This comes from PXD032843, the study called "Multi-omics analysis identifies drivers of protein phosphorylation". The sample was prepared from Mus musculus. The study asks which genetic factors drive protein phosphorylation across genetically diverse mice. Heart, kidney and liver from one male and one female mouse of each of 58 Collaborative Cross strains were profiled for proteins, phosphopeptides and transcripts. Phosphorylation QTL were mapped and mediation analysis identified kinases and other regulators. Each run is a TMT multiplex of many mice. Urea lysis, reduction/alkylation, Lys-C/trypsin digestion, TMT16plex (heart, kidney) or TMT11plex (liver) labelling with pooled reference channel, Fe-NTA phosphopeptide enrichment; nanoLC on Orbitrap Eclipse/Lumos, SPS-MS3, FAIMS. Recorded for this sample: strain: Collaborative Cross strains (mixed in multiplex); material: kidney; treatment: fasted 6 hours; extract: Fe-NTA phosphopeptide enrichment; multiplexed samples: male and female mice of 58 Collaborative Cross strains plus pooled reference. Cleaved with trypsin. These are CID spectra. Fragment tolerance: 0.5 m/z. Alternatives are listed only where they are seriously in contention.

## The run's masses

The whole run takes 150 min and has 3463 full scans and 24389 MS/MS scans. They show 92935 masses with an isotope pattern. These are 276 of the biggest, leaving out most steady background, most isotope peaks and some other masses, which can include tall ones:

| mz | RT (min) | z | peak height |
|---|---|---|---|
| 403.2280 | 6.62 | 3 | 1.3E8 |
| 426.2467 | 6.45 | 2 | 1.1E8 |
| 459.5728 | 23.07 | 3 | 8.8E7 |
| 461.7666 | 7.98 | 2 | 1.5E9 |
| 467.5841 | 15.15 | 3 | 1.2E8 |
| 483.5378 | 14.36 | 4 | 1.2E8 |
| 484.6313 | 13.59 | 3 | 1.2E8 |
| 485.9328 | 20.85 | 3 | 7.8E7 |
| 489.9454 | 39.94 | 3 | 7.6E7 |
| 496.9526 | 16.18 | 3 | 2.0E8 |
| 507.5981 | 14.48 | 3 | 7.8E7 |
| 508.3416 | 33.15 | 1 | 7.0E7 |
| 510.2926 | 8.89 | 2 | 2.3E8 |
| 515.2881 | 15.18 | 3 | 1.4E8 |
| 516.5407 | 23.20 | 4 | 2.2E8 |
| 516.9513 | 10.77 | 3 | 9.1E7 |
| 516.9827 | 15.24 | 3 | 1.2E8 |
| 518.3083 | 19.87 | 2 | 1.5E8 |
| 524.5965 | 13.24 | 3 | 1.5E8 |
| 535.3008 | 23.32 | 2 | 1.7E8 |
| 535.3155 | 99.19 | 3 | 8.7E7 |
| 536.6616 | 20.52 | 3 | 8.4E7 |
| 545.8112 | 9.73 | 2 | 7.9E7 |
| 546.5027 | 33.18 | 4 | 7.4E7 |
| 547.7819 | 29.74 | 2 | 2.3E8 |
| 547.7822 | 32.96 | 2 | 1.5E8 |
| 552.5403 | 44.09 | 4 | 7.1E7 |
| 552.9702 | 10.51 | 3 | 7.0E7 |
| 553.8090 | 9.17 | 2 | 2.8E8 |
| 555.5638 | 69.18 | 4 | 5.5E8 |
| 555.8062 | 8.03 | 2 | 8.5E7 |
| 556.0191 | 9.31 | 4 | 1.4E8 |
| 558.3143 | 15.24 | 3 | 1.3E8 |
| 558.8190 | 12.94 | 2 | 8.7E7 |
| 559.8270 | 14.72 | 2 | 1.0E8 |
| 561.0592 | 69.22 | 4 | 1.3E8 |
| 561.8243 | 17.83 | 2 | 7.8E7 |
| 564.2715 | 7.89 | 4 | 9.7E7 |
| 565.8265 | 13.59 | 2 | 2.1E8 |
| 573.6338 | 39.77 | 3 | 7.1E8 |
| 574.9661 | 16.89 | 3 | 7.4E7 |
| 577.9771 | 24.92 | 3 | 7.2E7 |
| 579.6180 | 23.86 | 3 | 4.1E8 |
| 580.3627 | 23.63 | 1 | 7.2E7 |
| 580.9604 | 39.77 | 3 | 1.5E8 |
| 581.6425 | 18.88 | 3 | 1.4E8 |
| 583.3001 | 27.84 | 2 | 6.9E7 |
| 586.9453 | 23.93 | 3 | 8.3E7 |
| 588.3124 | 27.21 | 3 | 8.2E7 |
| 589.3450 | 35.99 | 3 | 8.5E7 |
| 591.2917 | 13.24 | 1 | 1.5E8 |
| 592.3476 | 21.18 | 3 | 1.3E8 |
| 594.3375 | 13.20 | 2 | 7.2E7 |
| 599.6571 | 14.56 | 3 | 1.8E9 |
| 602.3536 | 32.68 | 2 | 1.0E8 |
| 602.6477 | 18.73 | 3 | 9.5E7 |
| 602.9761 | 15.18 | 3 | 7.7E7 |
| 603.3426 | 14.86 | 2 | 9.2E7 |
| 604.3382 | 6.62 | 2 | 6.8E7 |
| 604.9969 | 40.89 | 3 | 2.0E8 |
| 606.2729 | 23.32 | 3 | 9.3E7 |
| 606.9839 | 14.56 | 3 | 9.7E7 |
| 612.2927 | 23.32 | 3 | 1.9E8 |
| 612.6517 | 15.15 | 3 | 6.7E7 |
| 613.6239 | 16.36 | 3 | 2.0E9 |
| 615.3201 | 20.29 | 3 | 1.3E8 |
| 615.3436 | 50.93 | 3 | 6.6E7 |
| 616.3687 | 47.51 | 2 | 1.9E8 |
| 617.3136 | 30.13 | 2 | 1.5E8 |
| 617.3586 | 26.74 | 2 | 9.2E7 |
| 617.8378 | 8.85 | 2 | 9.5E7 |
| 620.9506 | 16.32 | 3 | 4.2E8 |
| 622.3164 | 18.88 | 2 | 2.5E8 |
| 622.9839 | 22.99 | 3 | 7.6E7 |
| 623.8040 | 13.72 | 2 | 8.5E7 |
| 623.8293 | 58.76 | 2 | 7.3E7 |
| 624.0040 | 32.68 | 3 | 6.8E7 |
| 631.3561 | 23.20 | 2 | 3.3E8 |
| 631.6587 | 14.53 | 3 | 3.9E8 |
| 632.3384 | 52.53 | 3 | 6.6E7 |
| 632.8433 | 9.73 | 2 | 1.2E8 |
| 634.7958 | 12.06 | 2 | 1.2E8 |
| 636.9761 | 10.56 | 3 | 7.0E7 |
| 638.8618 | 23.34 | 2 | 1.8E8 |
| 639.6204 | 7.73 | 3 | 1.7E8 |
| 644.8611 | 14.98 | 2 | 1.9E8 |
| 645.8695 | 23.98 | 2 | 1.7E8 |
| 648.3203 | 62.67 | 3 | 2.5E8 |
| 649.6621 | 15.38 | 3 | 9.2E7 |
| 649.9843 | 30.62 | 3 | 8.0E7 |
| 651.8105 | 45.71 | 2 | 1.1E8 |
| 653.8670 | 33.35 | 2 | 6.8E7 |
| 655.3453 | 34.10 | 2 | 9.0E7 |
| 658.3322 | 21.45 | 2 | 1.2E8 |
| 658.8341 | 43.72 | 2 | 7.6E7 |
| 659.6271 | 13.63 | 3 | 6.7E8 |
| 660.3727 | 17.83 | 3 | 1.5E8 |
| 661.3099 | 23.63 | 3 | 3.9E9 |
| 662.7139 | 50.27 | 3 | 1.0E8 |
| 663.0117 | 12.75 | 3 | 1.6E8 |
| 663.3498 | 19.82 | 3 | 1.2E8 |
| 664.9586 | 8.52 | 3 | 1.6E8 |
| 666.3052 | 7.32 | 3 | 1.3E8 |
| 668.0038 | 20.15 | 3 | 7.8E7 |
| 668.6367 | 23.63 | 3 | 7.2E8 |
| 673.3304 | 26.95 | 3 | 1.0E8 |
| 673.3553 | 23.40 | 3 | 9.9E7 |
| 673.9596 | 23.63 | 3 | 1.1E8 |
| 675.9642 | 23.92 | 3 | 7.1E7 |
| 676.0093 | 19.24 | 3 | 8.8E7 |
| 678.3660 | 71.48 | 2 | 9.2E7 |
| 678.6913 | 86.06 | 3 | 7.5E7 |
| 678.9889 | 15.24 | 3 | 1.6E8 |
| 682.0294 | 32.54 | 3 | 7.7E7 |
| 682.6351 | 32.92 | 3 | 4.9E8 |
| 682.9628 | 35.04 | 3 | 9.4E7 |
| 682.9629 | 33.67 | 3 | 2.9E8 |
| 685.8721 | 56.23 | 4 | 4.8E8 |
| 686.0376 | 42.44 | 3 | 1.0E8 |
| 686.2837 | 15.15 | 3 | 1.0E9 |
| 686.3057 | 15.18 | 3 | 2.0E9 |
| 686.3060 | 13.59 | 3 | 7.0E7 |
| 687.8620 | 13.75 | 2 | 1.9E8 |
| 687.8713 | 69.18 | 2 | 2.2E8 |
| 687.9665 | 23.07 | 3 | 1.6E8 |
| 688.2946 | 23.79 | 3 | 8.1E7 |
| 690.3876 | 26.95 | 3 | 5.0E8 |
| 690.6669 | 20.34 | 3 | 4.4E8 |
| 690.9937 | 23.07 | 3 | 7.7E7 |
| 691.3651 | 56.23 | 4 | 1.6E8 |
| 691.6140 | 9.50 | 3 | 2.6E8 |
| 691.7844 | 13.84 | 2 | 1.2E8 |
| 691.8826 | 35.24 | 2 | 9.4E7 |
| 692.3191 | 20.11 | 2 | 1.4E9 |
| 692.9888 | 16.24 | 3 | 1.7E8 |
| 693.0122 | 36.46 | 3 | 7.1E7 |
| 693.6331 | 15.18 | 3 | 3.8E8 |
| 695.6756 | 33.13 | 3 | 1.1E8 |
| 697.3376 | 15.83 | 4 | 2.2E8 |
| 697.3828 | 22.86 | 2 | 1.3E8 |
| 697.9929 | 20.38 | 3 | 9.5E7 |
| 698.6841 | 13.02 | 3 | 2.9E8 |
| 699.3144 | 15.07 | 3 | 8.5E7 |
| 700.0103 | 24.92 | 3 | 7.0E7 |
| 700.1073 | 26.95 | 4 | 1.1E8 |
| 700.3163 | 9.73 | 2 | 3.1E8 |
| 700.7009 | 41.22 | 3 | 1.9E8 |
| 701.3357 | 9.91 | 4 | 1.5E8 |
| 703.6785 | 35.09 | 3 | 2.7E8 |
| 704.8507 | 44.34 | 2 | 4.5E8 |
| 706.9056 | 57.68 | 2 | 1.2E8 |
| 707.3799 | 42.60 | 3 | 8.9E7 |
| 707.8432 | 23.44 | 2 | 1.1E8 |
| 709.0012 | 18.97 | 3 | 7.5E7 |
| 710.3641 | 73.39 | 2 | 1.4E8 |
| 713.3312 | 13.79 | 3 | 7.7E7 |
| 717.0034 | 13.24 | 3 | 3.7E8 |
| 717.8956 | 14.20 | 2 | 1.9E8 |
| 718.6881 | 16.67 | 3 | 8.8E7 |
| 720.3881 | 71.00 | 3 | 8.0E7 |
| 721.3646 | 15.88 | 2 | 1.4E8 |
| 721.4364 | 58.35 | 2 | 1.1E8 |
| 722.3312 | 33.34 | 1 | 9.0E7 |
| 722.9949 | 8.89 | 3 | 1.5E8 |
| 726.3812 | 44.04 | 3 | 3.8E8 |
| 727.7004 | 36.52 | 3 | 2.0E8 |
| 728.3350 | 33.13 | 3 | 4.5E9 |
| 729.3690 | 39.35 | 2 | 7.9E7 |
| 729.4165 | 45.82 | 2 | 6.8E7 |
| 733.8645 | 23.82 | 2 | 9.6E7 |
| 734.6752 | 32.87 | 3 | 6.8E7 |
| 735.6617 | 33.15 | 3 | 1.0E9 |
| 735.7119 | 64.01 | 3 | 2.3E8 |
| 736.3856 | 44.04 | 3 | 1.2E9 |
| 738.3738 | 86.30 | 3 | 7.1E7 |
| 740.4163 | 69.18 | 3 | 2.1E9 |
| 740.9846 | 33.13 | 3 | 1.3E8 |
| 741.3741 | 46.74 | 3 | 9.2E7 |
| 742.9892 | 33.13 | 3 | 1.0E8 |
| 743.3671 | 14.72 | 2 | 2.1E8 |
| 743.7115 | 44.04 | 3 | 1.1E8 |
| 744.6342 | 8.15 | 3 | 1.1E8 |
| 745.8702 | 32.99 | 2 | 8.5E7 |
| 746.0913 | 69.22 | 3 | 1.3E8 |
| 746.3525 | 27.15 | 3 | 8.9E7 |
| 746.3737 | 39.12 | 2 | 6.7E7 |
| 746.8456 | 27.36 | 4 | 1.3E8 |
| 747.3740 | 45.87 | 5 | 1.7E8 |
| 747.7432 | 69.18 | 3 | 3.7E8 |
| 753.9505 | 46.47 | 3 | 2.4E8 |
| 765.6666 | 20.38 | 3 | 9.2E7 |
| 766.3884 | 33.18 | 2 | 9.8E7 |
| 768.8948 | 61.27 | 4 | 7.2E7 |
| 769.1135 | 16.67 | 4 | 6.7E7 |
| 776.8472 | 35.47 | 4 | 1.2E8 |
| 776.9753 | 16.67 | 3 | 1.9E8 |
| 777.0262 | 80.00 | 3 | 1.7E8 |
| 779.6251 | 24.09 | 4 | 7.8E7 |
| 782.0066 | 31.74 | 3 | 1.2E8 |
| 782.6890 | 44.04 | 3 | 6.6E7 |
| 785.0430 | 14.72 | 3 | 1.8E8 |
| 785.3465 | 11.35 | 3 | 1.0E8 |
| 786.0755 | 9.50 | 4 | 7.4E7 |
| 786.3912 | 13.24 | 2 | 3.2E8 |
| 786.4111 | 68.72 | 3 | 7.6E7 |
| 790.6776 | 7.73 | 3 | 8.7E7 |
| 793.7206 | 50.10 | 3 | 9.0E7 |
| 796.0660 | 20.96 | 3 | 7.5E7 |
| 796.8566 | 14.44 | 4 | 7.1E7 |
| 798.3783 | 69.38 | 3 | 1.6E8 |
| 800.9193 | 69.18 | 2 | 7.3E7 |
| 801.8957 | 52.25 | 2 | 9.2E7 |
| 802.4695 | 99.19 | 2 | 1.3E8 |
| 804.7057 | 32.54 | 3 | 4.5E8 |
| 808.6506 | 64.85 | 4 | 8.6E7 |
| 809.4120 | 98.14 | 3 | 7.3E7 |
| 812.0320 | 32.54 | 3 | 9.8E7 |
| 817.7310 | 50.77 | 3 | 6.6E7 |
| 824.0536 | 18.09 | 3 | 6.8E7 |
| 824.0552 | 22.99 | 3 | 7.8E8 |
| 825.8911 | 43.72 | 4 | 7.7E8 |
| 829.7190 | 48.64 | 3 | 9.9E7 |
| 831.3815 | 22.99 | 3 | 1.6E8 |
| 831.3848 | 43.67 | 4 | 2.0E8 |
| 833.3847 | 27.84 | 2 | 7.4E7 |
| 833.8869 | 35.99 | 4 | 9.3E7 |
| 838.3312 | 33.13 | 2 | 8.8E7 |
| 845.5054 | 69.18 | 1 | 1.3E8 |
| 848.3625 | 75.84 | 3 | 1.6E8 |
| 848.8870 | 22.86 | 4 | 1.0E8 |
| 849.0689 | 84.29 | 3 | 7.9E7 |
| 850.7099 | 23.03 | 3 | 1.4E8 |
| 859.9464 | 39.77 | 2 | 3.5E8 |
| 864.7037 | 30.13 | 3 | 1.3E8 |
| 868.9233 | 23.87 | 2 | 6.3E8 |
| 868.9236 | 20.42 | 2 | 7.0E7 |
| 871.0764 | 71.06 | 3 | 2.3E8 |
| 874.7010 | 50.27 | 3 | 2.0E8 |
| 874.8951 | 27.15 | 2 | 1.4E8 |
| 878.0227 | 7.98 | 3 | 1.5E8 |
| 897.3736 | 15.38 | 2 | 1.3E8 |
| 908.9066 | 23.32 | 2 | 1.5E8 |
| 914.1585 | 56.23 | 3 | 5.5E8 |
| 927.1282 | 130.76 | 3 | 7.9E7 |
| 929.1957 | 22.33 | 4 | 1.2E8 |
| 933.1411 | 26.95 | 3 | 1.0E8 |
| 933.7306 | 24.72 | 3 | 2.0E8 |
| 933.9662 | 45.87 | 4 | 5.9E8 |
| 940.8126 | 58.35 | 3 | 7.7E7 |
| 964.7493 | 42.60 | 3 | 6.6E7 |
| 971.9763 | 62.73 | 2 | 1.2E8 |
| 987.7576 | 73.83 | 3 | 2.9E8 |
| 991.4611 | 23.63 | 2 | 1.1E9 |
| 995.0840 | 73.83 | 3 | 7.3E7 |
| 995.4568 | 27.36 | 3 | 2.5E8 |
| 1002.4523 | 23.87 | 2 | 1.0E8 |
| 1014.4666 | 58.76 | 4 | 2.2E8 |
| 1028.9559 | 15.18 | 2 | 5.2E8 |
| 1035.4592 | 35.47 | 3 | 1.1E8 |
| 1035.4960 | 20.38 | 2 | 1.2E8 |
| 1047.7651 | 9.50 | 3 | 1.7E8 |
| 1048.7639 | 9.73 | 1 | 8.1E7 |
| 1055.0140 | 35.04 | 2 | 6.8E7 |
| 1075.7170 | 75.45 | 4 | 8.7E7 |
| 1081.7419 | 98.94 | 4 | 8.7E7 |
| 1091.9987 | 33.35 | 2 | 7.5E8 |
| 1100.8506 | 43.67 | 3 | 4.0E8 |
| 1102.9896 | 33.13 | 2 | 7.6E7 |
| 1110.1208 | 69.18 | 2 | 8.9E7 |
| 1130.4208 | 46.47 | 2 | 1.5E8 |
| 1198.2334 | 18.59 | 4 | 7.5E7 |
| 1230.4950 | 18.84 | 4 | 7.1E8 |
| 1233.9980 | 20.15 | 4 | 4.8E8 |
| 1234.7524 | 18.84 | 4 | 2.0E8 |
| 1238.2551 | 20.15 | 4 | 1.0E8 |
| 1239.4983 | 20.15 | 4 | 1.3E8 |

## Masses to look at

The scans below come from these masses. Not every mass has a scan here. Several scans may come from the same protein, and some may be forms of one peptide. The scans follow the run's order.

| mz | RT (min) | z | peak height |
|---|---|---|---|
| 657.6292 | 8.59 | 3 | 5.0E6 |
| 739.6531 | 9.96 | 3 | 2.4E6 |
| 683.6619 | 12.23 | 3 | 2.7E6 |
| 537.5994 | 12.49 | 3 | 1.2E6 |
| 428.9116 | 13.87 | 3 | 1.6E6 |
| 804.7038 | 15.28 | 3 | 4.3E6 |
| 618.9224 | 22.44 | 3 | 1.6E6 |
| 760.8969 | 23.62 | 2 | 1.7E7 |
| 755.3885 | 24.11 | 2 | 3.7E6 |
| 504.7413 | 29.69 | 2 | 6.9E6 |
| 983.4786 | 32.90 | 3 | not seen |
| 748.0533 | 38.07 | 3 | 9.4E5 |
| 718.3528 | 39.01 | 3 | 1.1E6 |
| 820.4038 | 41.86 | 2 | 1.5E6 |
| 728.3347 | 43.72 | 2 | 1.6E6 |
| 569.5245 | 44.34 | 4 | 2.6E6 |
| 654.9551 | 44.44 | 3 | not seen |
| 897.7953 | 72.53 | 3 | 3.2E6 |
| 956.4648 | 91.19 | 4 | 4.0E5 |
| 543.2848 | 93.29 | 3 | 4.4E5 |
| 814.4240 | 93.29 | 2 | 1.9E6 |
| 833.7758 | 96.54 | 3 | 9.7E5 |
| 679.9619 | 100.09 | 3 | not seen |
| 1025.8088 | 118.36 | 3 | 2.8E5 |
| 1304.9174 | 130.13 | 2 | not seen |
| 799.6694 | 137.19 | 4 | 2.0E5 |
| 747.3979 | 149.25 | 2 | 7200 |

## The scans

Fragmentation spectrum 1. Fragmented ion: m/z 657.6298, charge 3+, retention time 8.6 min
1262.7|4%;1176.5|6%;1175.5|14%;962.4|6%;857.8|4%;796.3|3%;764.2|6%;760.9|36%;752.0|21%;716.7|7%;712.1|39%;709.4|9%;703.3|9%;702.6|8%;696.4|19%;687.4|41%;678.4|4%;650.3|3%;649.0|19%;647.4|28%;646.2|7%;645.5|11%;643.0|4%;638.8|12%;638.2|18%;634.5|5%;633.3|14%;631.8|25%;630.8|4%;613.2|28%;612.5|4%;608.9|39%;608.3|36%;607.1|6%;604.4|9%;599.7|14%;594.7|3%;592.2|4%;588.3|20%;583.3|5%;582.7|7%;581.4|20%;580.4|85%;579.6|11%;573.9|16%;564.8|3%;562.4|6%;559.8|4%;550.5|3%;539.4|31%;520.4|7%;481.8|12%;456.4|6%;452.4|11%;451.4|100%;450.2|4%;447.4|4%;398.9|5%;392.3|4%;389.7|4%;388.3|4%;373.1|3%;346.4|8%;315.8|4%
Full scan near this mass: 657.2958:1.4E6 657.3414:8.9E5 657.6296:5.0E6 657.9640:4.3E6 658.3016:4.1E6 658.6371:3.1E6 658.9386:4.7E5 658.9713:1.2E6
Sequence: [TMTpro]-M[Oxidation]LS[Phospho]DT[Phospho]FSEEK[TMTpro]
Confidence: very likely, 95%
Ion assignments: 451.4 y1; 580.4 y2; 709.4 y3; 796.3 y4; 398.9 y4^2; 1175.5 b6; 588.3 b6^2; 1262.7 b7; 631.8 b7^2; 696.4 b8^2; 562.4 y2-H2O; 539.4 b6-H3PO4^2; 582.7 b7-H3PO4^2; 647.4 b8-H3PO4^2; 687.4 b8-H2O^2; 712.1 b9-H3PO4^2; 752.0 b9-H2O^2 or y9-NH3^2; 581.4 y2 M+1; 1176.5 b6 M+1

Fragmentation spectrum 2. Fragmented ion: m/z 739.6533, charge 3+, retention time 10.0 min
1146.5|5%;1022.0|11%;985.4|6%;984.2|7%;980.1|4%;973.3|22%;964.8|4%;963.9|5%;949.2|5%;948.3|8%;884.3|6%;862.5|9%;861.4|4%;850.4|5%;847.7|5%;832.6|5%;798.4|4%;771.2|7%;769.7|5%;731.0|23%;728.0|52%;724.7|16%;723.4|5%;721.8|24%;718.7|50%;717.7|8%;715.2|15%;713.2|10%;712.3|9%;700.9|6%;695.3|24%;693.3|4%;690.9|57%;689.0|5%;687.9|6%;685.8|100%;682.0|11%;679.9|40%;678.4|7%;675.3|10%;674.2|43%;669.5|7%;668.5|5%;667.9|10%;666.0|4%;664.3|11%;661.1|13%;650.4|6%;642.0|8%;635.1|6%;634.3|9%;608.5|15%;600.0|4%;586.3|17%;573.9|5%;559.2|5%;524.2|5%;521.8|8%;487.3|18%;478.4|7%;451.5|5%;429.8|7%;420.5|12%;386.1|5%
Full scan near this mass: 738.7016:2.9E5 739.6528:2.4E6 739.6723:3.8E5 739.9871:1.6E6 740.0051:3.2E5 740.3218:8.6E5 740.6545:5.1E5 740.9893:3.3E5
Sequence: [TMTpro]-DLTHSDS[Phospho]ESSLHM[Oxidation]SDR
Confidence: very likely, 90%
Ion assignments: 524.2 y4; 661.1 y5; 861.4 y7; 948.3 y8; 679.9 y11^2; 634.3 b3; 771.2 b4; 487.3 b6^2; 1022.0 b15^2; 1146.5 y10-H3PO4; 850.4 y15-H3PO4^2; 521.8 b7-H3PO4^2; 586.3 b8-H3PO4^2; 713.2 b10-H2O^2; 798.4 b12-H3PO4^2; 973.3 b6 or b15-H3PO4^2; 949.2 y8 M+1

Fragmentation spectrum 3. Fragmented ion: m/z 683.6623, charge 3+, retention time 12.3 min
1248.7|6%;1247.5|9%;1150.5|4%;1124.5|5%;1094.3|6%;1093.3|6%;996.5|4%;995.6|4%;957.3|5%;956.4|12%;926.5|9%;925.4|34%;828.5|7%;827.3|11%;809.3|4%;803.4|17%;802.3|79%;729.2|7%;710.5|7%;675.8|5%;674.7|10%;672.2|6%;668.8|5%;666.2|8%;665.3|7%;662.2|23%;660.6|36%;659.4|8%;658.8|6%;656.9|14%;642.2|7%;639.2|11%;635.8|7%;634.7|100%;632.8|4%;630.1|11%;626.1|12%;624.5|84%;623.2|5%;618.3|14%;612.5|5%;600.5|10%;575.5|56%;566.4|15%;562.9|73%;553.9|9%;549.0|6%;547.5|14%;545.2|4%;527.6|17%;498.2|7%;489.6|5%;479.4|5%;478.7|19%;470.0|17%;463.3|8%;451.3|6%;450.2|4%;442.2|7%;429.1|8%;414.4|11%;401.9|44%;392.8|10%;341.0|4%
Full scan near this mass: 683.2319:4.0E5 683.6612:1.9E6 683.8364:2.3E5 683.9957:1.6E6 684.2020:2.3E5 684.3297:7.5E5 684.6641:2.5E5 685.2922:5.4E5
Sequence: [TMTpro]-HSASDPGPAPVVNSS[Phospho]SR
Confidence: long shot, 35%
Runners-up: [TMTpro]-HSASDPGPAPVVNSSS[Phospho]R - long shot, 35%; [TMTpro]-HSASDPGPAPVVNS[Phospho]SSR - long shot, 25%
Positional isomers that this scan does not fully resolve.
Ion assignments, taking the likeliest candidate: 429.1 y3; 630.1 y5; 729.2 y6; 925.4 y8; 463.3 y8^2; 996.5 y9; 1093.3 y10; 547.5 y10^2; 1150.5 y11; 1247.5 y12; 624.5 y12^2; 442.2 b1; 802.3 b5; 401.9 b5^2; 956.4 b7; 478.7 b7^2; 527.6 b8^2; 1124.5 b9; 562.9 b9^2; 660.6 b11^2; 710.5 b12^2; 827.3 y8-H3PO4; 995.6 y10-H3PO4; 632.8 y13-H3PO4^2; 553.9 b9-H2O^2; 414.4 y8-H3PO4^2 or a1; 575.5 y11^2 or y12-H3PO4^2; 803.4 b5 M+1; 926.5 y8 M+1; 957.3 b7 M+1; 1248.7 y12 M+1

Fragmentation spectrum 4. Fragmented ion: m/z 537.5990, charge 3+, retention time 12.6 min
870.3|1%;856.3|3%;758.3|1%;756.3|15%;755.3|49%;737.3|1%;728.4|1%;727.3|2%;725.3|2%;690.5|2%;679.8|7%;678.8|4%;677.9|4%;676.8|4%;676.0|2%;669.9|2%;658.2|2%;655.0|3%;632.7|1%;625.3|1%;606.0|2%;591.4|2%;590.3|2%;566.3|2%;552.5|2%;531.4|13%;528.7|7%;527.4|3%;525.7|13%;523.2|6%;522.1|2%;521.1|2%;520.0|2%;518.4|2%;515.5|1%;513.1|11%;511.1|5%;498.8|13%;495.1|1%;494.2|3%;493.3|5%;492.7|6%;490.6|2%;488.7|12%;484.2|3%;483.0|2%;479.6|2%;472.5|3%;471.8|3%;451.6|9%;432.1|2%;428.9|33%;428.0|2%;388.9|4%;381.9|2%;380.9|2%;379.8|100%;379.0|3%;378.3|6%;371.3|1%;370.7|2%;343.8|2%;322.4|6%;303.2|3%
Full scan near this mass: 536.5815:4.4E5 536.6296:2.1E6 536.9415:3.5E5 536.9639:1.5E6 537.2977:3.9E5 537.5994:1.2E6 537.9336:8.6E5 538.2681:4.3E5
Sequence: [TMTpro]-RLS[Phospho]DPPEEAGR
Confidence: near certain, 99%
Ion assignments: 303.2 y3; 432.1 y4; 755.3 y7; 378.3 y7^2; 428.9 b4^2; 525.7 b6^2; 655.0 b8^2; 322.4 b3-H3PO4^2; 379.8 b4-H3PO4^2; 606.0 b8-H3PO4^2; 756.3 y7 M+1

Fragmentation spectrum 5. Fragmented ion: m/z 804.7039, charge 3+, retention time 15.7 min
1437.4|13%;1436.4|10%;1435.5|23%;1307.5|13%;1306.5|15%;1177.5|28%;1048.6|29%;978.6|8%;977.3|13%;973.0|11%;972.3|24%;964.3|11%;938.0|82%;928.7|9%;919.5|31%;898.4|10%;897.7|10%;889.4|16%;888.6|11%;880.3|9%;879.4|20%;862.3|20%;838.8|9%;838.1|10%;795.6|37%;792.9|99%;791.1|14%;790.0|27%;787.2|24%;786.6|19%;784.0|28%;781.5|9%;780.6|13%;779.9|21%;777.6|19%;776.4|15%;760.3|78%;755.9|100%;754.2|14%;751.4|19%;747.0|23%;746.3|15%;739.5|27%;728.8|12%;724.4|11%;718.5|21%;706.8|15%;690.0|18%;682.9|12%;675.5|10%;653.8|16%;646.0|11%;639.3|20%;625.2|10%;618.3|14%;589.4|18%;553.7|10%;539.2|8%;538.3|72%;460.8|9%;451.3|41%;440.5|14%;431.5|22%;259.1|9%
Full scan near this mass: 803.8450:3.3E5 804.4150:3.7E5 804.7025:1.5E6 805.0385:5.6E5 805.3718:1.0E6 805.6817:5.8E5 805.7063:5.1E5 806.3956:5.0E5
Sequence: [TMTpro]-VQEEEEEEEGS[Phospho]NTSK[TMTpro]
Confidence: near certain, 98%
Ion assignments: 451.3 y1; 538.3 y2; 639.3 y3; 977.3 y6; 553.7 y7^2; 618.3 y8^2; 682.9 y9^2; 919.5 b5; 1048.6 b6; 1177.5 b7; 589.4 b7^2; 1306.5 b8; 653.8 b8^2; 1435.5 b9; 718.5 b9^2; 938.0 b13^2; 879.4 y6-H3PO4; 972.3 b14-H2O^2; 747.0 b10^2 or y10^2; 539.2 y2 M+1; 880.3 y6-H3PO4 M+1; 1307.5 b8 M+1; 1436.4 b9 M+1

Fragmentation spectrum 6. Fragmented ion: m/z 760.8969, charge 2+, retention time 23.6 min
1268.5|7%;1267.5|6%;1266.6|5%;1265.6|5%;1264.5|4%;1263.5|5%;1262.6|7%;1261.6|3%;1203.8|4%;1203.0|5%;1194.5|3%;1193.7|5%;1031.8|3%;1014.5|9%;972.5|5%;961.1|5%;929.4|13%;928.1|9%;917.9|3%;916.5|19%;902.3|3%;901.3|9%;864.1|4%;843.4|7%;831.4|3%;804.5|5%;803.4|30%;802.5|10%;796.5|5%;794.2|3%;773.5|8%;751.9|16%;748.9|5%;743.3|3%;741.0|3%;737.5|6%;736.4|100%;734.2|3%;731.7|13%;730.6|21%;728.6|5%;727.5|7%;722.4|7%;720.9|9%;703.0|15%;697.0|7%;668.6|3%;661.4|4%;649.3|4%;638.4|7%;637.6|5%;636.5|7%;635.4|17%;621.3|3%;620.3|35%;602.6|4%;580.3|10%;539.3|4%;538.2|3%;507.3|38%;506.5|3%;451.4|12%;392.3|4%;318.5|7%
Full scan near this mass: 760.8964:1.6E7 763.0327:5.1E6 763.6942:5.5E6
Sequence: [TMTpro]-SDLPGS[Phospho]EK[TMTpro]
Confidence: near certain, 99%
Ion assignments: 451.4 y1; 580.3 y2; 901.3 y5; 1014.5 y6; 392.3 b1; 507.3 b2; 620.3 b3; 649.3 y3-H3PO4; 803.4 y5-H3PO4; 916.5 y6-H3PO4; 843.4 b6-H3PO4; 972.5 b7-H3PO4; 751.9 p-H2O^2; 621.3 b3 M+1; 902.3 y5 M+1

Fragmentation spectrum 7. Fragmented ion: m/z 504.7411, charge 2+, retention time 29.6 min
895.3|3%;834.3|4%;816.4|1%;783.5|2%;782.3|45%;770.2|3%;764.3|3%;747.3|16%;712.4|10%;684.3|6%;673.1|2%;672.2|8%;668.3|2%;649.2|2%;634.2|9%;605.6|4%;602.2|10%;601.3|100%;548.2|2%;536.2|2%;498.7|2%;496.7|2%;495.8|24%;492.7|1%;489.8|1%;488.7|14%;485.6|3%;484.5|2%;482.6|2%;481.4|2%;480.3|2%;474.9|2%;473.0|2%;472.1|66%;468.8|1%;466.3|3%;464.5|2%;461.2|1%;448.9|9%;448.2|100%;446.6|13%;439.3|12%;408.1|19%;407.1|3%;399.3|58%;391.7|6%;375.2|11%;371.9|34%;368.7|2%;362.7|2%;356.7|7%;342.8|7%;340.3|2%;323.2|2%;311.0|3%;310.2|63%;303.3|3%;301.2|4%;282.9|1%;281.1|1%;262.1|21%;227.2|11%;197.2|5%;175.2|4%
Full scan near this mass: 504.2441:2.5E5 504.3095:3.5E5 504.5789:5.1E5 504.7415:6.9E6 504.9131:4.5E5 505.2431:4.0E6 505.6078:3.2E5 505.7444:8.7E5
Sequence: [Acetyl]-ALT[Phospho]PELSR
Confidence: near certain, 99%
Ion assignments: 175.2 y1; 262.1 y2; 375.2 y3; 601.3 y5; 301.2 y5^2; 782.3 y6; 391.7 y6^2; 448.2 y7^2; 227.2 b2; 408.1 b3; 634.2 b5; 747.3 b6; 834.3 b7; 684.3 y6-H3PO4; 764.3 y6-H2O; 342.8 y6-H3PO4^2; 399.3 y7-H3PO4^2; 439.3 y7-H2O^2; 310.2 b3-H3PO4; 407.1 b4-H3PO4; 536.2 b5-H3PO4; 816.4 b7-H2O; 495.8 p-H2O^2; 602.2 y5 M+1

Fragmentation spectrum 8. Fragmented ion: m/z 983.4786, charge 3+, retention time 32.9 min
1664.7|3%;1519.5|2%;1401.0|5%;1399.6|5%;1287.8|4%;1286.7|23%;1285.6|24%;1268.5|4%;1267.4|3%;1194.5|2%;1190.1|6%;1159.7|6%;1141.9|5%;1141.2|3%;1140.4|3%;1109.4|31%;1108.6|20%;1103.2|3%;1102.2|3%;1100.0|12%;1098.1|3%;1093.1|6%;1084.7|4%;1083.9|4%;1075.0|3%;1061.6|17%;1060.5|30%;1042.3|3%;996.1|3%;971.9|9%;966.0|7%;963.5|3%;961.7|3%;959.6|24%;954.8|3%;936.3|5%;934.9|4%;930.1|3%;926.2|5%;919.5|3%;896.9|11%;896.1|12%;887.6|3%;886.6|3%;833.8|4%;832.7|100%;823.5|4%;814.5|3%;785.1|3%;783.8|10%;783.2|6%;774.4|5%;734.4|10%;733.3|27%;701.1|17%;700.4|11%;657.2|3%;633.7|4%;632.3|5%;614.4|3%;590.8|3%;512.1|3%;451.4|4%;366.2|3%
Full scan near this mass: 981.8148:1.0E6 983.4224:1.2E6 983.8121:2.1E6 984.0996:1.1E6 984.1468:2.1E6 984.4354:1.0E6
Sequence: [TMTpro]-GQAATPETPQPS[Phospho]PPSGSGSESYK[TMTpro]
Confidence: near certain, 99%
Ion assignments: 451.4 y1; 701.1 y3; 1399.6 y11; 700.4 y11^2; 783.8 y12^2; 832.7 y13^2; 1108.6 y18^2; 1194.5 y20^2; 632.3 b4; 733.3 b5; 959.6 b7; 1060.5 b8; 1285.6 b10; 1268.5 b10-NH3; 734.4 b5 M+1; 1286.7 b10 M+1

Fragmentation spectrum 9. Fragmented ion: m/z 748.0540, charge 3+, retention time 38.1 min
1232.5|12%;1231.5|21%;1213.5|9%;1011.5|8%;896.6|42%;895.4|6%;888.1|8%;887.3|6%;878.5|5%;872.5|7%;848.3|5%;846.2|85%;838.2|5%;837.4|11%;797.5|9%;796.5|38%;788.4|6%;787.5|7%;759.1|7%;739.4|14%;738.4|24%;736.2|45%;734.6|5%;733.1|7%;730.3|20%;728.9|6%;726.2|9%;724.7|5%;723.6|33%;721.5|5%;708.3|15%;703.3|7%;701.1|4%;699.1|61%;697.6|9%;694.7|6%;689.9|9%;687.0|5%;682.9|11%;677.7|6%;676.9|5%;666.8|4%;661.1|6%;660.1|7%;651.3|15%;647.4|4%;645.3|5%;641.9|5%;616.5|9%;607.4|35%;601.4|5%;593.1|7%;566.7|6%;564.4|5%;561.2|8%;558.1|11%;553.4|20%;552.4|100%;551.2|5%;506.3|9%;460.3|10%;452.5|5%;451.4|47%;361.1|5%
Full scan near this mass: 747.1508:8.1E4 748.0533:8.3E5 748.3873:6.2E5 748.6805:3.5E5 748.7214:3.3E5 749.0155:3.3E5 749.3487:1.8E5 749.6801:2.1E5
Sequence: [TMTpro]-SLSGS[Phospho]TNTVSSEGVTK[TMTpro]
Confidence: long shot, 30%
Runners-up: [TMTpro]-SLSGST[Phospho]NTVSSEGVTK[TMTpro] - long shot, 25%; [TMTpro]-SLS[Phospho]GSTNTVSSEGVTK[TMTpro] - long shot, 20%; [TMTpro]-SLSGSTNT[Phospho]VSSEGVTK[TMTpro] - long shot, 10%
Positional isomers that this scan does not fully resolve.
Ion assignments, taking the likeliest candidate: 451.4 y1; 552.4 y2; 651.3 y3; 708.3 y4; 837.4 y5; 1011.5 y7; 506.3 y7^2; 566.7 b8^2; 1231.5 b9; 616.5 b9^2; 703.3 b11^2; 796.5 b13^2; 846.2 b14^2; 896.6 b15^2; 1213.5 b9-H2O; 607.4 b9-H2O^2; 564.4 a3; 452.5 y1 M+1; 553.4 y2 M+1; 838.2 y5 M+1; 1232.5 b9 M+1

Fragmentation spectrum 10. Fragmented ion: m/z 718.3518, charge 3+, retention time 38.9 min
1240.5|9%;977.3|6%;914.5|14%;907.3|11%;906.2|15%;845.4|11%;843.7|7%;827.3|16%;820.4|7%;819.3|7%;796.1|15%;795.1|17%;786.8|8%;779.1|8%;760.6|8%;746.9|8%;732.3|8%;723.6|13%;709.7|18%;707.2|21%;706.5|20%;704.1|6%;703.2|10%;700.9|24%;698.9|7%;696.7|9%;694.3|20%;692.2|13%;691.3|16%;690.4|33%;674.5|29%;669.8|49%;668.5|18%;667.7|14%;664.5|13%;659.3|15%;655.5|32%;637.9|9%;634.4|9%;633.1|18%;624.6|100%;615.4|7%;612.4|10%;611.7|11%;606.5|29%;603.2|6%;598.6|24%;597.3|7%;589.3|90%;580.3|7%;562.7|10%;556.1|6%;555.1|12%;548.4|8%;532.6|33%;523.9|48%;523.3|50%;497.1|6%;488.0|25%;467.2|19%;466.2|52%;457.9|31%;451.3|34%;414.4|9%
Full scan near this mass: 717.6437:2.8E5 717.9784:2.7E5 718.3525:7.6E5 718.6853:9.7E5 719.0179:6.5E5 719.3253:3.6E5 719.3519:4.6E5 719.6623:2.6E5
Sequence: [TMTpro]-QTEEVTALASEGS[Phospho]PPPR
Confidence: very likely, 90%
Ion assignments: 466.2 y4; 633.1 y5; 690.4 y6; 819.3 y7; 906.2 y8; 977.3 y9; 589.3 b8^2; 624.6 b9^2; 667.7 b10^2; 732.3 b11^2; 532.6 y11-H3PO4^2 or b7^2; 467.2 y4 M+1; 691.3 y6 M+1

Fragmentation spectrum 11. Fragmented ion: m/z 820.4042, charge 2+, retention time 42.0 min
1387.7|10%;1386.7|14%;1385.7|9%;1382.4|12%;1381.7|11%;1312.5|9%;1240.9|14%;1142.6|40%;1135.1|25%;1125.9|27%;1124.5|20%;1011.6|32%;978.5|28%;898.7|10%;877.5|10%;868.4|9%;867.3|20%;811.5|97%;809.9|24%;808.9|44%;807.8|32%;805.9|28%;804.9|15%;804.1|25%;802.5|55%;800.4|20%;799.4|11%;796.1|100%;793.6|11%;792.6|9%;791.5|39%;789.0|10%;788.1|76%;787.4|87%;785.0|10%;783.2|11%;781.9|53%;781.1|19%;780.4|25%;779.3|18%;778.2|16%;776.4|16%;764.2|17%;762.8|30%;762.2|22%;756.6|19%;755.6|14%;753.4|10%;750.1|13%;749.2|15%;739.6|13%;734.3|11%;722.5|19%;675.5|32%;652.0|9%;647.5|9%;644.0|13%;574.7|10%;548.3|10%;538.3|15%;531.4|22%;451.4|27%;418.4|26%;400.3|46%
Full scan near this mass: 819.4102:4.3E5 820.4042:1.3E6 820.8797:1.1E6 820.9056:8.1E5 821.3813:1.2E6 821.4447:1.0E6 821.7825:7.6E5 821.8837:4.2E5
Sequence: [TMTpro]-LLGS[Phospho]PGSEDGAPR
Confidence: very likely, 85%
Runners-up: [TMTpro]-LLGSPGS[Phospho]EDGAPR - long shot, 15%
Positional isomers that this scan does not fully resolve.
Ion assignments, taking the likeliest candidate: 400.3 y4; 788.1 y8; 418.4 b1; 531.4 b2; 755.6 b4; 1011.6 y11-H3PO4; 1124.5 y12-H3PO4; 898.7 b7-H3PO4; 978.5 b7-H2O; 1142.6 b9-H3PO4; 811.5 p-H2O^2; 789.0 y8 M+1

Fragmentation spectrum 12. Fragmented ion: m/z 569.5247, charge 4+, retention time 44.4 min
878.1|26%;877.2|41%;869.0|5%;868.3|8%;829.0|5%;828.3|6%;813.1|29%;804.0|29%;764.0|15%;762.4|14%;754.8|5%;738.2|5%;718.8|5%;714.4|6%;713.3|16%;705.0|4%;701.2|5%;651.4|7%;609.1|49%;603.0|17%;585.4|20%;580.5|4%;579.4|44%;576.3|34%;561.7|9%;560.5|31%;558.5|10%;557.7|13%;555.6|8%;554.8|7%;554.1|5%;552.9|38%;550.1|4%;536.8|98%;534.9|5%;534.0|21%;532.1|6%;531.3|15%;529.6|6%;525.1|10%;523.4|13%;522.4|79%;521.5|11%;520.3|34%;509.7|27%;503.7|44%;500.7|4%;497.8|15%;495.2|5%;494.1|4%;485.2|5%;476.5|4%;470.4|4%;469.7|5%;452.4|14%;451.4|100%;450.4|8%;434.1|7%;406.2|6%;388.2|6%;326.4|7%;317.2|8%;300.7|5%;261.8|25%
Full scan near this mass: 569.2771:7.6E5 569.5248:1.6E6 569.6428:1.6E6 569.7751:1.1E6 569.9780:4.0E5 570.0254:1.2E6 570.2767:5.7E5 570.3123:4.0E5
Sequence: [TMTpro]-FSHS[Phospho]YLSDSDTEAK[TMTpro]
Confidence: toss-up, 40%
Runners-up: [TMTpro]-FS[Phospho]HSYLSDSDTEAK[TMTpro] - long shot, 30%; [TMTpro]-FSHSYLS[Phospho]DSDTEAK[TMTpro] - long shot, 20%
Positional isomers that this scan does not fully resolve.
Ion assignments, taking the likeliest candidate: 451.4 y1; 522.4 y2; 261.8 y2^2; 651.4 y3; 609.1 y13^3; 503.7 b5^2; 560.5 b6^2; 705.0 b9^2; 762.4 b10^2; 813.1 b11^2; 877.2 b12^2; 554.8 b7-H3PO4^2; 713.3 b10-H3PO4^2; 764.0 b11-H3PO4^2; 804.0 b11-H2O^2; 523.4 y2 M+1

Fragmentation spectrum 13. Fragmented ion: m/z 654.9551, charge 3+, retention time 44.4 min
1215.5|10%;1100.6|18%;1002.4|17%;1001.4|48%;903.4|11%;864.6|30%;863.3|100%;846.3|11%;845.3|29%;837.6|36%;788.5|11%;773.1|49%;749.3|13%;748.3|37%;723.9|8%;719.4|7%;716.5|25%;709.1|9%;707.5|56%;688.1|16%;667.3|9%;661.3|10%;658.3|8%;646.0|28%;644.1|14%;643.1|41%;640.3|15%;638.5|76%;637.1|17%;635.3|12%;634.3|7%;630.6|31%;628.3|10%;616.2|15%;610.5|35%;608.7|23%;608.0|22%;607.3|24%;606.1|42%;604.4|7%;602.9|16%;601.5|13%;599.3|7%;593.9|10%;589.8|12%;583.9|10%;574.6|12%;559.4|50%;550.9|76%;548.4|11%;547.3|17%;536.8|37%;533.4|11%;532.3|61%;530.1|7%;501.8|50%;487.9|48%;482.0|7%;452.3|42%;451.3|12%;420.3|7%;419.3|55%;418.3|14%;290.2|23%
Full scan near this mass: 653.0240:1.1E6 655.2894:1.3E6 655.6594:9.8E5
Sequence: [TMTpro]-LEGDS[Phospho]DVDSELEDR
Confidence: near certain, 99%
Ion assignments: 290.2 y2; 419.3 y3; 532.3 y4; 661.3 y5; 748.3 y6; 863.3 y7; 482.0 y8^2; 709.1 y12^2; 418.3 b1; 547.3 b2; 604.4 b3; 719.4 b4; 1001.4 b6; 1100.6 b7; 550.9 b7^2; 1215.5 b8; 608.7 b8^2; 716.5 b10^2; 837.6 b12^2; 845.3 y7-H2O; 530.1 y9-H2O^2; 903.4 b6-H3PO4; 501.8 b7-H3PO4^2; 559.4 b8-H3PO4^2; 599.3 b8-H2O^2; 602.9 b9-H3PO4^2; 667.3 b10-H3PO4^2; 707.5 b10-H2O^2; 723.9 b11-H3PO4^2; 788.5 b12-H3PO4^2; 773.1 b11^2 or y13^2; 420.3 y3 M+1; 533.4 y4 M+1; 749.3 y6 M+1; 846.3 y7-H2O M+1; 1002.4 b6 M+1

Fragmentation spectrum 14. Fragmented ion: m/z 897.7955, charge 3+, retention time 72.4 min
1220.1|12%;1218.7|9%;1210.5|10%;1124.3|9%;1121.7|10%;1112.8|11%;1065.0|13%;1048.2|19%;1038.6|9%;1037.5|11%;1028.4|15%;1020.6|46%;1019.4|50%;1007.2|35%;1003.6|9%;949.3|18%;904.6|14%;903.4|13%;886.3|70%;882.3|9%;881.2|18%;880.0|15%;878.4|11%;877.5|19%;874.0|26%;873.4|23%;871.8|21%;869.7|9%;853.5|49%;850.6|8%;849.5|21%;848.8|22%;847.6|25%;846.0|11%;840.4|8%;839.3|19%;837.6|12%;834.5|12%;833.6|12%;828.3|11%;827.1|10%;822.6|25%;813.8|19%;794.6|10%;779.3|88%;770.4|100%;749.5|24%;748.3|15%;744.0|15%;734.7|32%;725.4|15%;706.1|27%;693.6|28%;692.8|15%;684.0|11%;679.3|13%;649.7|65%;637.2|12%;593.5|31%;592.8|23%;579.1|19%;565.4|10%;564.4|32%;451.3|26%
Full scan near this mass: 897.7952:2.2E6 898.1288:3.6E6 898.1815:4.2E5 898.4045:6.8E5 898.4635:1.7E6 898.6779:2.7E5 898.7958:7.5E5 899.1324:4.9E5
Sequence: [TMTpro]-GSIILDSGHLSTASS[Phospho]SDDLK[TMTpro]
Confidence: toss-up, 45%
Runners-up: [TMTpro]-GSIILDSGHLSTASSS[Phospho]DDLK[TMTpro] - long shot, 20%; [TMTpro]-GSIILDSGHLSTAS[Phospho]SSDDLK[TMTpro] - long shot, 20%; [TMTpro]-GSIILDSGHLS[Phospho]TASSSDDLK[TMTpro] - long shot, 5%
Positional isomers that this scan does not fully resolve.
Ion assignments, taking the likeliest candidate: 451.3 y1; 564.4 y2; 679.3 y3; 794.6 y4; 649.7 b10^2; 692.8 b11^2; 779.3 b13^2; 822.6 b14^2; 1007.2 b17^2; 1037.5 y7-H3PO4; 903.4 b6 or y15-H3PO4^2; 565.4 y2 M+1; 1038.6 y7-H3PO4 M+1

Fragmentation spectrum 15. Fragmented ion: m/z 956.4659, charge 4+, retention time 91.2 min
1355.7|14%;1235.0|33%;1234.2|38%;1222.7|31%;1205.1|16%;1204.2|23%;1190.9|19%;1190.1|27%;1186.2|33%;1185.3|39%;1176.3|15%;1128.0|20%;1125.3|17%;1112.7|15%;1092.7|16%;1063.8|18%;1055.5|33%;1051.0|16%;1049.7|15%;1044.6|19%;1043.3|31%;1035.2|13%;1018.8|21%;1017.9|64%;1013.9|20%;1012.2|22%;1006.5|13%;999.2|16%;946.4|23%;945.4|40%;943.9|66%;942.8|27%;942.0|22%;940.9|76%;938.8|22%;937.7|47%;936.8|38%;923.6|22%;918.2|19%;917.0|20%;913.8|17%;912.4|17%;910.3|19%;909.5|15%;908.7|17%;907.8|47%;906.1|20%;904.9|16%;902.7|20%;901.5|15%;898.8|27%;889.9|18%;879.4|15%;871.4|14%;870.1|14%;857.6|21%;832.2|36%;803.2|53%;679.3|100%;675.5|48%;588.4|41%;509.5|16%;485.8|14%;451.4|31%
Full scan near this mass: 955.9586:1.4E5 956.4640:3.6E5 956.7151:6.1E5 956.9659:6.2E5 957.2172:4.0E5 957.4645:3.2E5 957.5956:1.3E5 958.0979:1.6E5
Sequence: [TMTpro]-TEAS[Phospho]PESMLSPSHGSNLIEDPLEAETQHK[TMTpro]
Confidence: toss-up, 50%
Runners-up: [TMTpro]-TEASPESMLS[Phospho]PSHGSNLIEDPLEAETQHK[TMTpro] - long shot, 30%; [TMTpro]-TEASPES[Phospho]MLSPSHGSNLIEDPLEAETQHK[TMTpro] - long shot, 10%
Positional isomers that this scan does not fully resolve.
Ion assignments, taking the likeliest candidate: 451.4 y1; 588.4 y2; 509.5 y6^2; 857.6 y12^2; 1043.3 y16^2; 803.2 y19^3; 832.2 y20^3; 870.1 b13^2; 898.8 b14^2; 1055.5 b17^2; 1234.2 b20^2; 675.5 b4-H3PO4; 901.5 b6-H3PO4; 1185.3 b20-H3PO4^2; 999.2 b16^2 or b6; 1017.9 y25^3 or y6

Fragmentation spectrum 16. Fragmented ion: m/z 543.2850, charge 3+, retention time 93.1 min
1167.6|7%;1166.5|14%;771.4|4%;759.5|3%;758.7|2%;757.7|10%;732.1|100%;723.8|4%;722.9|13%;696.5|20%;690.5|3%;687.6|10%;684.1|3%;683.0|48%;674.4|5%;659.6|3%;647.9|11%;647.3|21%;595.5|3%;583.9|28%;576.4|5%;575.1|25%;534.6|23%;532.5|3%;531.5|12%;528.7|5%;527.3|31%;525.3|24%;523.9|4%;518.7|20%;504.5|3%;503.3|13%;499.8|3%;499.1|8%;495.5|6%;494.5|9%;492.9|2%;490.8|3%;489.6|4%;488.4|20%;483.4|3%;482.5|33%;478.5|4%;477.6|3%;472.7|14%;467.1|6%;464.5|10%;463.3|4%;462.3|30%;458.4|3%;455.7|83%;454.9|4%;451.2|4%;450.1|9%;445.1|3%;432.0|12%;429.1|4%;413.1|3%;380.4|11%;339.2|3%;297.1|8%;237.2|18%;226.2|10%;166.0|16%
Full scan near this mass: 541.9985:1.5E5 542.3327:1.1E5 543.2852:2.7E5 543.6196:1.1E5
Sequence: [TMTpro]-LASNS[Phospho]PVLPQAF
Confidence: very likely, 90%
Ion assignments: 166.0 y1; 237.2 y2; 462.3 y4; 575.1 y5; 674.4 y6; 771.4 y7; 576.4 b3; 690.5 b4; 527.3 b7^2; 1166.5 b8; 583.9 b8^2; 696.5 b10^2; 732.1 b11^2; 445.1 y4-NH3; 759.5 b5-H3PO4; 478.5 b7-H3PO4^2; 534.6 b8-H3PO4^2; 647.3 b10-H3PO4^2; 683.0 b11-H3PO4^2; 722.9 b11-H2O^2; 463.3 y4 M+1; 1167.6 b8 M+1

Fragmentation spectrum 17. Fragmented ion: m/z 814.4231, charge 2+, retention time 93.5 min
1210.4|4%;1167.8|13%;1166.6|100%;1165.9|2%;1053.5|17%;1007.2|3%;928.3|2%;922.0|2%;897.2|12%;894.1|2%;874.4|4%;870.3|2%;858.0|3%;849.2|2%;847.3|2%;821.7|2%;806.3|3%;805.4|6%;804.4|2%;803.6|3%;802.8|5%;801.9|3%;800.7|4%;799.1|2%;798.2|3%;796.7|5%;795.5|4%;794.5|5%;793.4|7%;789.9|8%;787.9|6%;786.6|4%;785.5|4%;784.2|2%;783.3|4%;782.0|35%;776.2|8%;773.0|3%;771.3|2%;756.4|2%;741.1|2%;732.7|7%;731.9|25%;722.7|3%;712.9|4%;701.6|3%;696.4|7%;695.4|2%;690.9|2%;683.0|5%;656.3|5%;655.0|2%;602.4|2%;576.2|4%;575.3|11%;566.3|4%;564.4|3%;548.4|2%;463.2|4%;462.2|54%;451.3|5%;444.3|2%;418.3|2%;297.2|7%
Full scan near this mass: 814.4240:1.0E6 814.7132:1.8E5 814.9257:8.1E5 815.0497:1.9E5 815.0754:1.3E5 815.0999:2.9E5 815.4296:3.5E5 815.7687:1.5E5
Same neutral mass as scan 16, in a different charge state and at about the same time. Recurring here: that scan's b8, y4, y5 and y7.
Sequence: [TMTpro]-LASNS[Phospho]PVLPQAF
Confidence: very likely, 95%
Ion assignments: 462.2 y4; 575.3 y5; 771.3 y7; 1210.4 y11; 418.3 b1; 1053.5 b7; 1166.6 b8; 444.3 y4-H2O; 548.4 a3; 463.2 y4 M+1; 1167.8 b8 M+1

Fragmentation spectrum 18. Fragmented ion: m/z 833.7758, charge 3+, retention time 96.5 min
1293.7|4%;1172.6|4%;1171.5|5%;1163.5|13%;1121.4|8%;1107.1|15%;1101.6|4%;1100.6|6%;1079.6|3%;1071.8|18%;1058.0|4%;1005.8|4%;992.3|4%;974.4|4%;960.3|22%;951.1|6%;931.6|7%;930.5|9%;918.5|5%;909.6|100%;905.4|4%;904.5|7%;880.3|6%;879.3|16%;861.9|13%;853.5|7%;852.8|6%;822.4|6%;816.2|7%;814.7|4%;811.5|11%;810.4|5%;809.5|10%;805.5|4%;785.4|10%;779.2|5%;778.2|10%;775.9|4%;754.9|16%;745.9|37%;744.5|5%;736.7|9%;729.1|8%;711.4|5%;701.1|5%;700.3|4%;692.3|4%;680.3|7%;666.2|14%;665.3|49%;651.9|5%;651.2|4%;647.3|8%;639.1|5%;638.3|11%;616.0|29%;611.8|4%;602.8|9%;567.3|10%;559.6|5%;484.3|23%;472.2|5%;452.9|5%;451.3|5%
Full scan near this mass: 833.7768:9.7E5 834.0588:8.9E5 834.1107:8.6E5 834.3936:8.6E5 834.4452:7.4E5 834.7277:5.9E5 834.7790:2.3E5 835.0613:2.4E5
Sequence: [TMTpro]-AGSATVLSGS[Phospho]IAGLEGGSQLALR
Confidence: likely, 70%
Runners-up: [TMTpro]-AGSATVLS[Phospho]GSIAGLEGGSQLALR - long shot, 20%
Positional isomers that this scan does not fully resolve.
Ion assignments, taking the likeliest candidate: 472.2 y4; 744.5 y7; 930.5 y9; 1100.6 y11; 1171.5 y12; 754.9 y15^2; 692.3 b5; 665.3 b11^2; 729.1 b13^2; 785.4 b14^2; 1163.5 b22^2; 745.9 y15-H2O^2; 616.0 b11-H3PO4^2; 736.7 b14-H3PO4^2; 931.6 y9 M+1; 1101.6 y11 M+1; 1172.6 y12 M+1

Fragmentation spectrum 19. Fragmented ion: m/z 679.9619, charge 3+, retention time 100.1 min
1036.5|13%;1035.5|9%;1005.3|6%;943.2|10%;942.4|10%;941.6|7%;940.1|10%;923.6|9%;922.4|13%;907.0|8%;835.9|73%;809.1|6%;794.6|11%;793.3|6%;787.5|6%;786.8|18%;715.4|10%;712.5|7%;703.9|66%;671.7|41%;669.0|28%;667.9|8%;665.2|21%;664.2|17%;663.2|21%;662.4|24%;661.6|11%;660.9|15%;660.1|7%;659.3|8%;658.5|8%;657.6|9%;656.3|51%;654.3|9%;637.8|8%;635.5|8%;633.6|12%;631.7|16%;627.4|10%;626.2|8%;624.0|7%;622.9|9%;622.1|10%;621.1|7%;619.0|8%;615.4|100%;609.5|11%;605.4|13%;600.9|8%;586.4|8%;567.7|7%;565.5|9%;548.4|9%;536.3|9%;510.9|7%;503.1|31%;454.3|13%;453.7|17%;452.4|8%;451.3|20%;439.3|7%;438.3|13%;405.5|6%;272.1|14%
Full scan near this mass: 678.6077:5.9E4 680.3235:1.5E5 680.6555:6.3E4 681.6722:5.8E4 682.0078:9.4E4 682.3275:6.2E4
Sequence: unassigned

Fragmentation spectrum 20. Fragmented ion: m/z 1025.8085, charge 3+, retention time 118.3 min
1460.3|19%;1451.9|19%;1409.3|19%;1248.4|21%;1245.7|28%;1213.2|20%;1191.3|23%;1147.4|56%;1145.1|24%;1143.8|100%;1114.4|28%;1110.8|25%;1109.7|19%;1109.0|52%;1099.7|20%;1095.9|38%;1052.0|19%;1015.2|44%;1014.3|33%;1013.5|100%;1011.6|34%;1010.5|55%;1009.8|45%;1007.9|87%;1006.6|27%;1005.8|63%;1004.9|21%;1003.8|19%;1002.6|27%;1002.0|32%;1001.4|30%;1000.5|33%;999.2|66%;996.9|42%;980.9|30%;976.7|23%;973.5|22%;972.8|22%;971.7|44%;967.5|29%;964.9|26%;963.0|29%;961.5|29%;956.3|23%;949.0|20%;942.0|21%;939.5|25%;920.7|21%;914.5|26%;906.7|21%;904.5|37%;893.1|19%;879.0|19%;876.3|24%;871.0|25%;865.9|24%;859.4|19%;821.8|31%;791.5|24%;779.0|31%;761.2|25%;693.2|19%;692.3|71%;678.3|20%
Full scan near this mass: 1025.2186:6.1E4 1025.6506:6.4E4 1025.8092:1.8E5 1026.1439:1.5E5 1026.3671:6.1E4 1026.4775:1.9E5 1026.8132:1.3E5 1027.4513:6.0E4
Sequence: [TMTpro]-LMELLNETSPSSQETHDS[Phospho]PFC[Carbamidomethyl]LR
Confidence: near certain, 98%
Ion assignments: 692.3 y5; 859.4 y6; 779.0 y12^2; 871.0 y14^2; 914.5 y15^2; 964.9 y16^2; 678.3 b3; 791.5 b4; 904.5 b5; 1248.4 b8; 1052.0 b16^2; 1109.0 b17^2; 761.2 y6-H3PO4; 876.3 y7-H3PO4; 1013.5 y8-H3PO4; 1114.4 y9-H3PO4; 1000.5 b6-H2O; 1143.8 b18-H3PO4^2; 693.2 y5 M+1; 1014.3 y8-H3PO4 M+1

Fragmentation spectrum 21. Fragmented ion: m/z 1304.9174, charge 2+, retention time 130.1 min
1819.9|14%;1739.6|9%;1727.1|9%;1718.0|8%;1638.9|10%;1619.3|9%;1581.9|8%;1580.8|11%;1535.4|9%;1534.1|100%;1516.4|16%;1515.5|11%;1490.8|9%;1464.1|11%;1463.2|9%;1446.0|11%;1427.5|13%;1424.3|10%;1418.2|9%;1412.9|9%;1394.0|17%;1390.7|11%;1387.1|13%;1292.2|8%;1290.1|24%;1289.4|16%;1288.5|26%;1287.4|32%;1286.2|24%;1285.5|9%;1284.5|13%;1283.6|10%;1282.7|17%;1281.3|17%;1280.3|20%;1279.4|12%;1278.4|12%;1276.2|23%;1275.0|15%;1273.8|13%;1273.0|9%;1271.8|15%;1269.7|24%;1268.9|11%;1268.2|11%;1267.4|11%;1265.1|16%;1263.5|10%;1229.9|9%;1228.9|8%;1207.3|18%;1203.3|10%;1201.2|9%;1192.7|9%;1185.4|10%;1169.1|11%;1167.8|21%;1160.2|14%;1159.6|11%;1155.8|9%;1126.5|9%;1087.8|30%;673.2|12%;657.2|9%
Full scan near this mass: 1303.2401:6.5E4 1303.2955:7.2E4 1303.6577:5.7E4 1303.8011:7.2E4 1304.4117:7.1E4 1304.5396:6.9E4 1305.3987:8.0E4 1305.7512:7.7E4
Sequence: unassigned

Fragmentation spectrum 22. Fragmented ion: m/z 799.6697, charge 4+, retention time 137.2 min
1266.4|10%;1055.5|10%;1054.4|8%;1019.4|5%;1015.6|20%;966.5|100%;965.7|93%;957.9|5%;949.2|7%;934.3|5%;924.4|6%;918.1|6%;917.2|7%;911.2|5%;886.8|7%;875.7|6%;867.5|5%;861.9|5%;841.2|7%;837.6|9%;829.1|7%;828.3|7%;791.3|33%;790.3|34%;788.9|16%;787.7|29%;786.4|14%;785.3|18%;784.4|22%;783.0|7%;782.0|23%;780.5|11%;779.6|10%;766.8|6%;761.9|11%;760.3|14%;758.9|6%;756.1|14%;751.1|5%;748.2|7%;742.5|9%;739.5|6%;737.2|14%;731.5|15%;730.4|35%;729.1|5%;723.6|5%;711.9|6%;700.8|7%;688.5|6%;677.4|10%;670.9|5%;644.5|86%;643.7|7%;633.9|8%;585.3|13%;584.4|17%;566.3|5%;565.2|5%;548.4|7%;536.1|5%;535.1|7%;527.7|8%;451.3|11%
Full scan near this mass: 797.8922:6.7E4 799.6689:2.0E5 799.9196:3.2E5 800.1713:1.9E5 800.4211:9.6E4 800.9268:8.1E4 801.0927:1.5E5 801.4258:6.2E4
Sequence: no peptide assigned

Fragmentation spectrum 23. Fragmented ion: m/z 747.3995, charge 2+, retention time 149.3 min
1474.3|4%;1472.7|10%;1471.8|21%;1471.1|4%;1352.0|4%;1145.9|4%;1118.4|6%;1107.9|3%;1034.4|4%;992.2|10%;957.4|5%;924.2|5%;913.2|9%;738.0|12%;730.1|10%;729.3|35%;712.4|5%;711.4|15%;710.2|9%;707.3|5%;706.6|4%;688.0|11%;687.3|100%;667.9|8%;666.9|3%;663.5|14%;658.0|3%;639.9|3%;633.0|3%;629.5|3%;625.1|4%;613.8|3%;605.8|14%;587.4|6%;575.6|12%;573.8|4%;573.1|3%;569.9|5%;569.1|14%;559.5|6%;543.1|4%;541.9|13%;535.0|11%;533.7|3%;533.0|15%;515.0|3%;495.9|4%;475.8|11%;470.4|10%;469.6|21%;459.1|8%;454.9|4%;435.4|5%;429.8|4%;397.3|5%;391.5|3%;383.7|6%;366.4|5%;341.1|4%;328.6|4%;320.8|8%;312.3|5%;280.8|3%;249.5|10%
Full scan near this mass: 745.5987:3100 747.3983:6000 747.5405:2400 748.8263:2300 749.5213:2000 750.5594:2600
Sequence: unidentified

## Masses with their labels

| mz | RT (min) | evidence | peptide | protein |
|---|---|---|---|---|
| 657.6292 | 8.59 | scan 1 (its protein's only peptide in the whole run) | [TMTpro]-M[Oxidation]LS[Phospho]DT[Phospho]FSEEK[TMTpro] | Or4e5 (rests on one peptide) |
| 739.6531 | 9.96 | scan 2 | [TMTpro]-DLTHSDS[Phospho]ESSLHM[Oxidation]SDR | Stim1 |
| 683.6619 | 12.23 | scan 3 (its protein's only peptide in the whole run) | [TMTpro]-HSASDPGPAPVVNSS[Phospho]SR (site uncertain) | Mia3 (rests on one peptide) |
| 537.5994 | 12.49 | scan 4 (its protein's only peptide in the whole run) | [TMTpro]-RLS[Phospho]DPPEEAGR | Cmc2 (rests on one peptide) |
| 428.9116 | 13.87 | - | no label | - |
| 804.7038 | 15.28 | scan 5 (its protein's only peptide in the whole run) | [TMTpro]-VQEEEEEEEGS[Phospho]NTSK[TMTpro] | Flvcr2 (rests on one peptide) |
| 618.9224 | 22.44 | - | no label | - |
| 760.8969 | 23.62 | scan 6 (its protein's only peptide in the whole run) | [TMTpro]-SDLPGS[Phospho]EK[TMTpro] | Nherf2 (rests on one peptide) |
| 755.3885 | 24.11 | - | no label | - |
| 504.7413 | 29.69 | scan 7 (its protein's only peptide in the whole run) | [Acetyl]-ALT[Phospho]PELSR | Sult1c2 (rests on one peptide) |
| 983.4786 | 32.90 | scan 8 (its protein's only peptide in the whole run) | [TMTpro]-GQAATPETPQPS[Phospho]PPSGSGSESYK[TMTpro] | Hnf4a (rests on one peptide) |
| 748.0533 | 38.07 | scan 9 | [TMTpro]-SLSGS[Phospho]TNTVSSEGVTK[TMTpro] (site uncertain) | Stxbp5l (or a close relative) |
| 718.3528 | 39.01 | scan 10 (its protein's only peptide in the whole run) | [TMTpro]-QTEEVTALASEGS[Phospho]PPPR | Nrde2 (rests on one peptide) |
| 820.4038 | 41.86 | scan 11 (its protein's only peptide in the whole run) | [TMTpro]-LLGS[Phospho]PGSEDGAPR (site uncertain) | Hsd17b8 (rests on one peptide) |
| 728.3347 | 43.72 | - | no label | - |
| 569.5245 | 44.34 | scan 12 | [TMTpro]-FSHS[Phospho]YLSDSDTEAK[TMTpro] (site uncertain) | Myo18a |
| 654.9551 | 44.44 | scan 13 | [TMTpro]-LEGDS[Phospho]DVDSELEDR | Myo18a |
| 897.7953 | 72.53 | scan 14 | [TMTpro]-GSIILDSGHLSTASS[Phospho]SDDLK[TMTpro] (site uncertain) | Myo18a |
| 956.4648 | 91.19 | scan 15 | [TMTpro]-TEAS[Phospho]PESMLSPSHGSNLIEDPLEAETQHK[TMTpro] (site uncertain) | Brd8 |
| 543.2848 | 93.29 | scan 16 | [TMTpro]-LASNS[Phospho]PVLPQAF | Psmd9 |
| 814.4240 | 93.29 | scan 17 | [TMTpro]-LASNS[Phospho]PVLPQAF | Psmd9 |
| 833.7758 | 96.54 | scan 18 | [TMTpro]-AGSATVLSGS[Phospho]IAGLEGGSQLALR (site uncertain) | Myo18a |
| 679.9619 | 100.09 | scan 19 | no label | - |
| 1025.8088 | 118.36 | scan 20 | [TMTpro]-LMELLNETSPSSQETHDS[Phospho]PFC[Carbamidomethyl]LR | Deptor |
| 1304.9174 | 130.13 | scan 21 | no label | - |
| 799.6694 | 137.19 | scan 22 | no label | - |
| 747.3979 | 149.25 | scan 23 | no label | - |

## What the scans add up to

- Scans 12, 13, 14 and 18: 4 peptides of Unconventional myosin-XVIIIa (Myo18a, Q9JMH9). These scans cover residues 88-107, 974-996, 1962-1975 and 2031-2044 of its 2050 residues.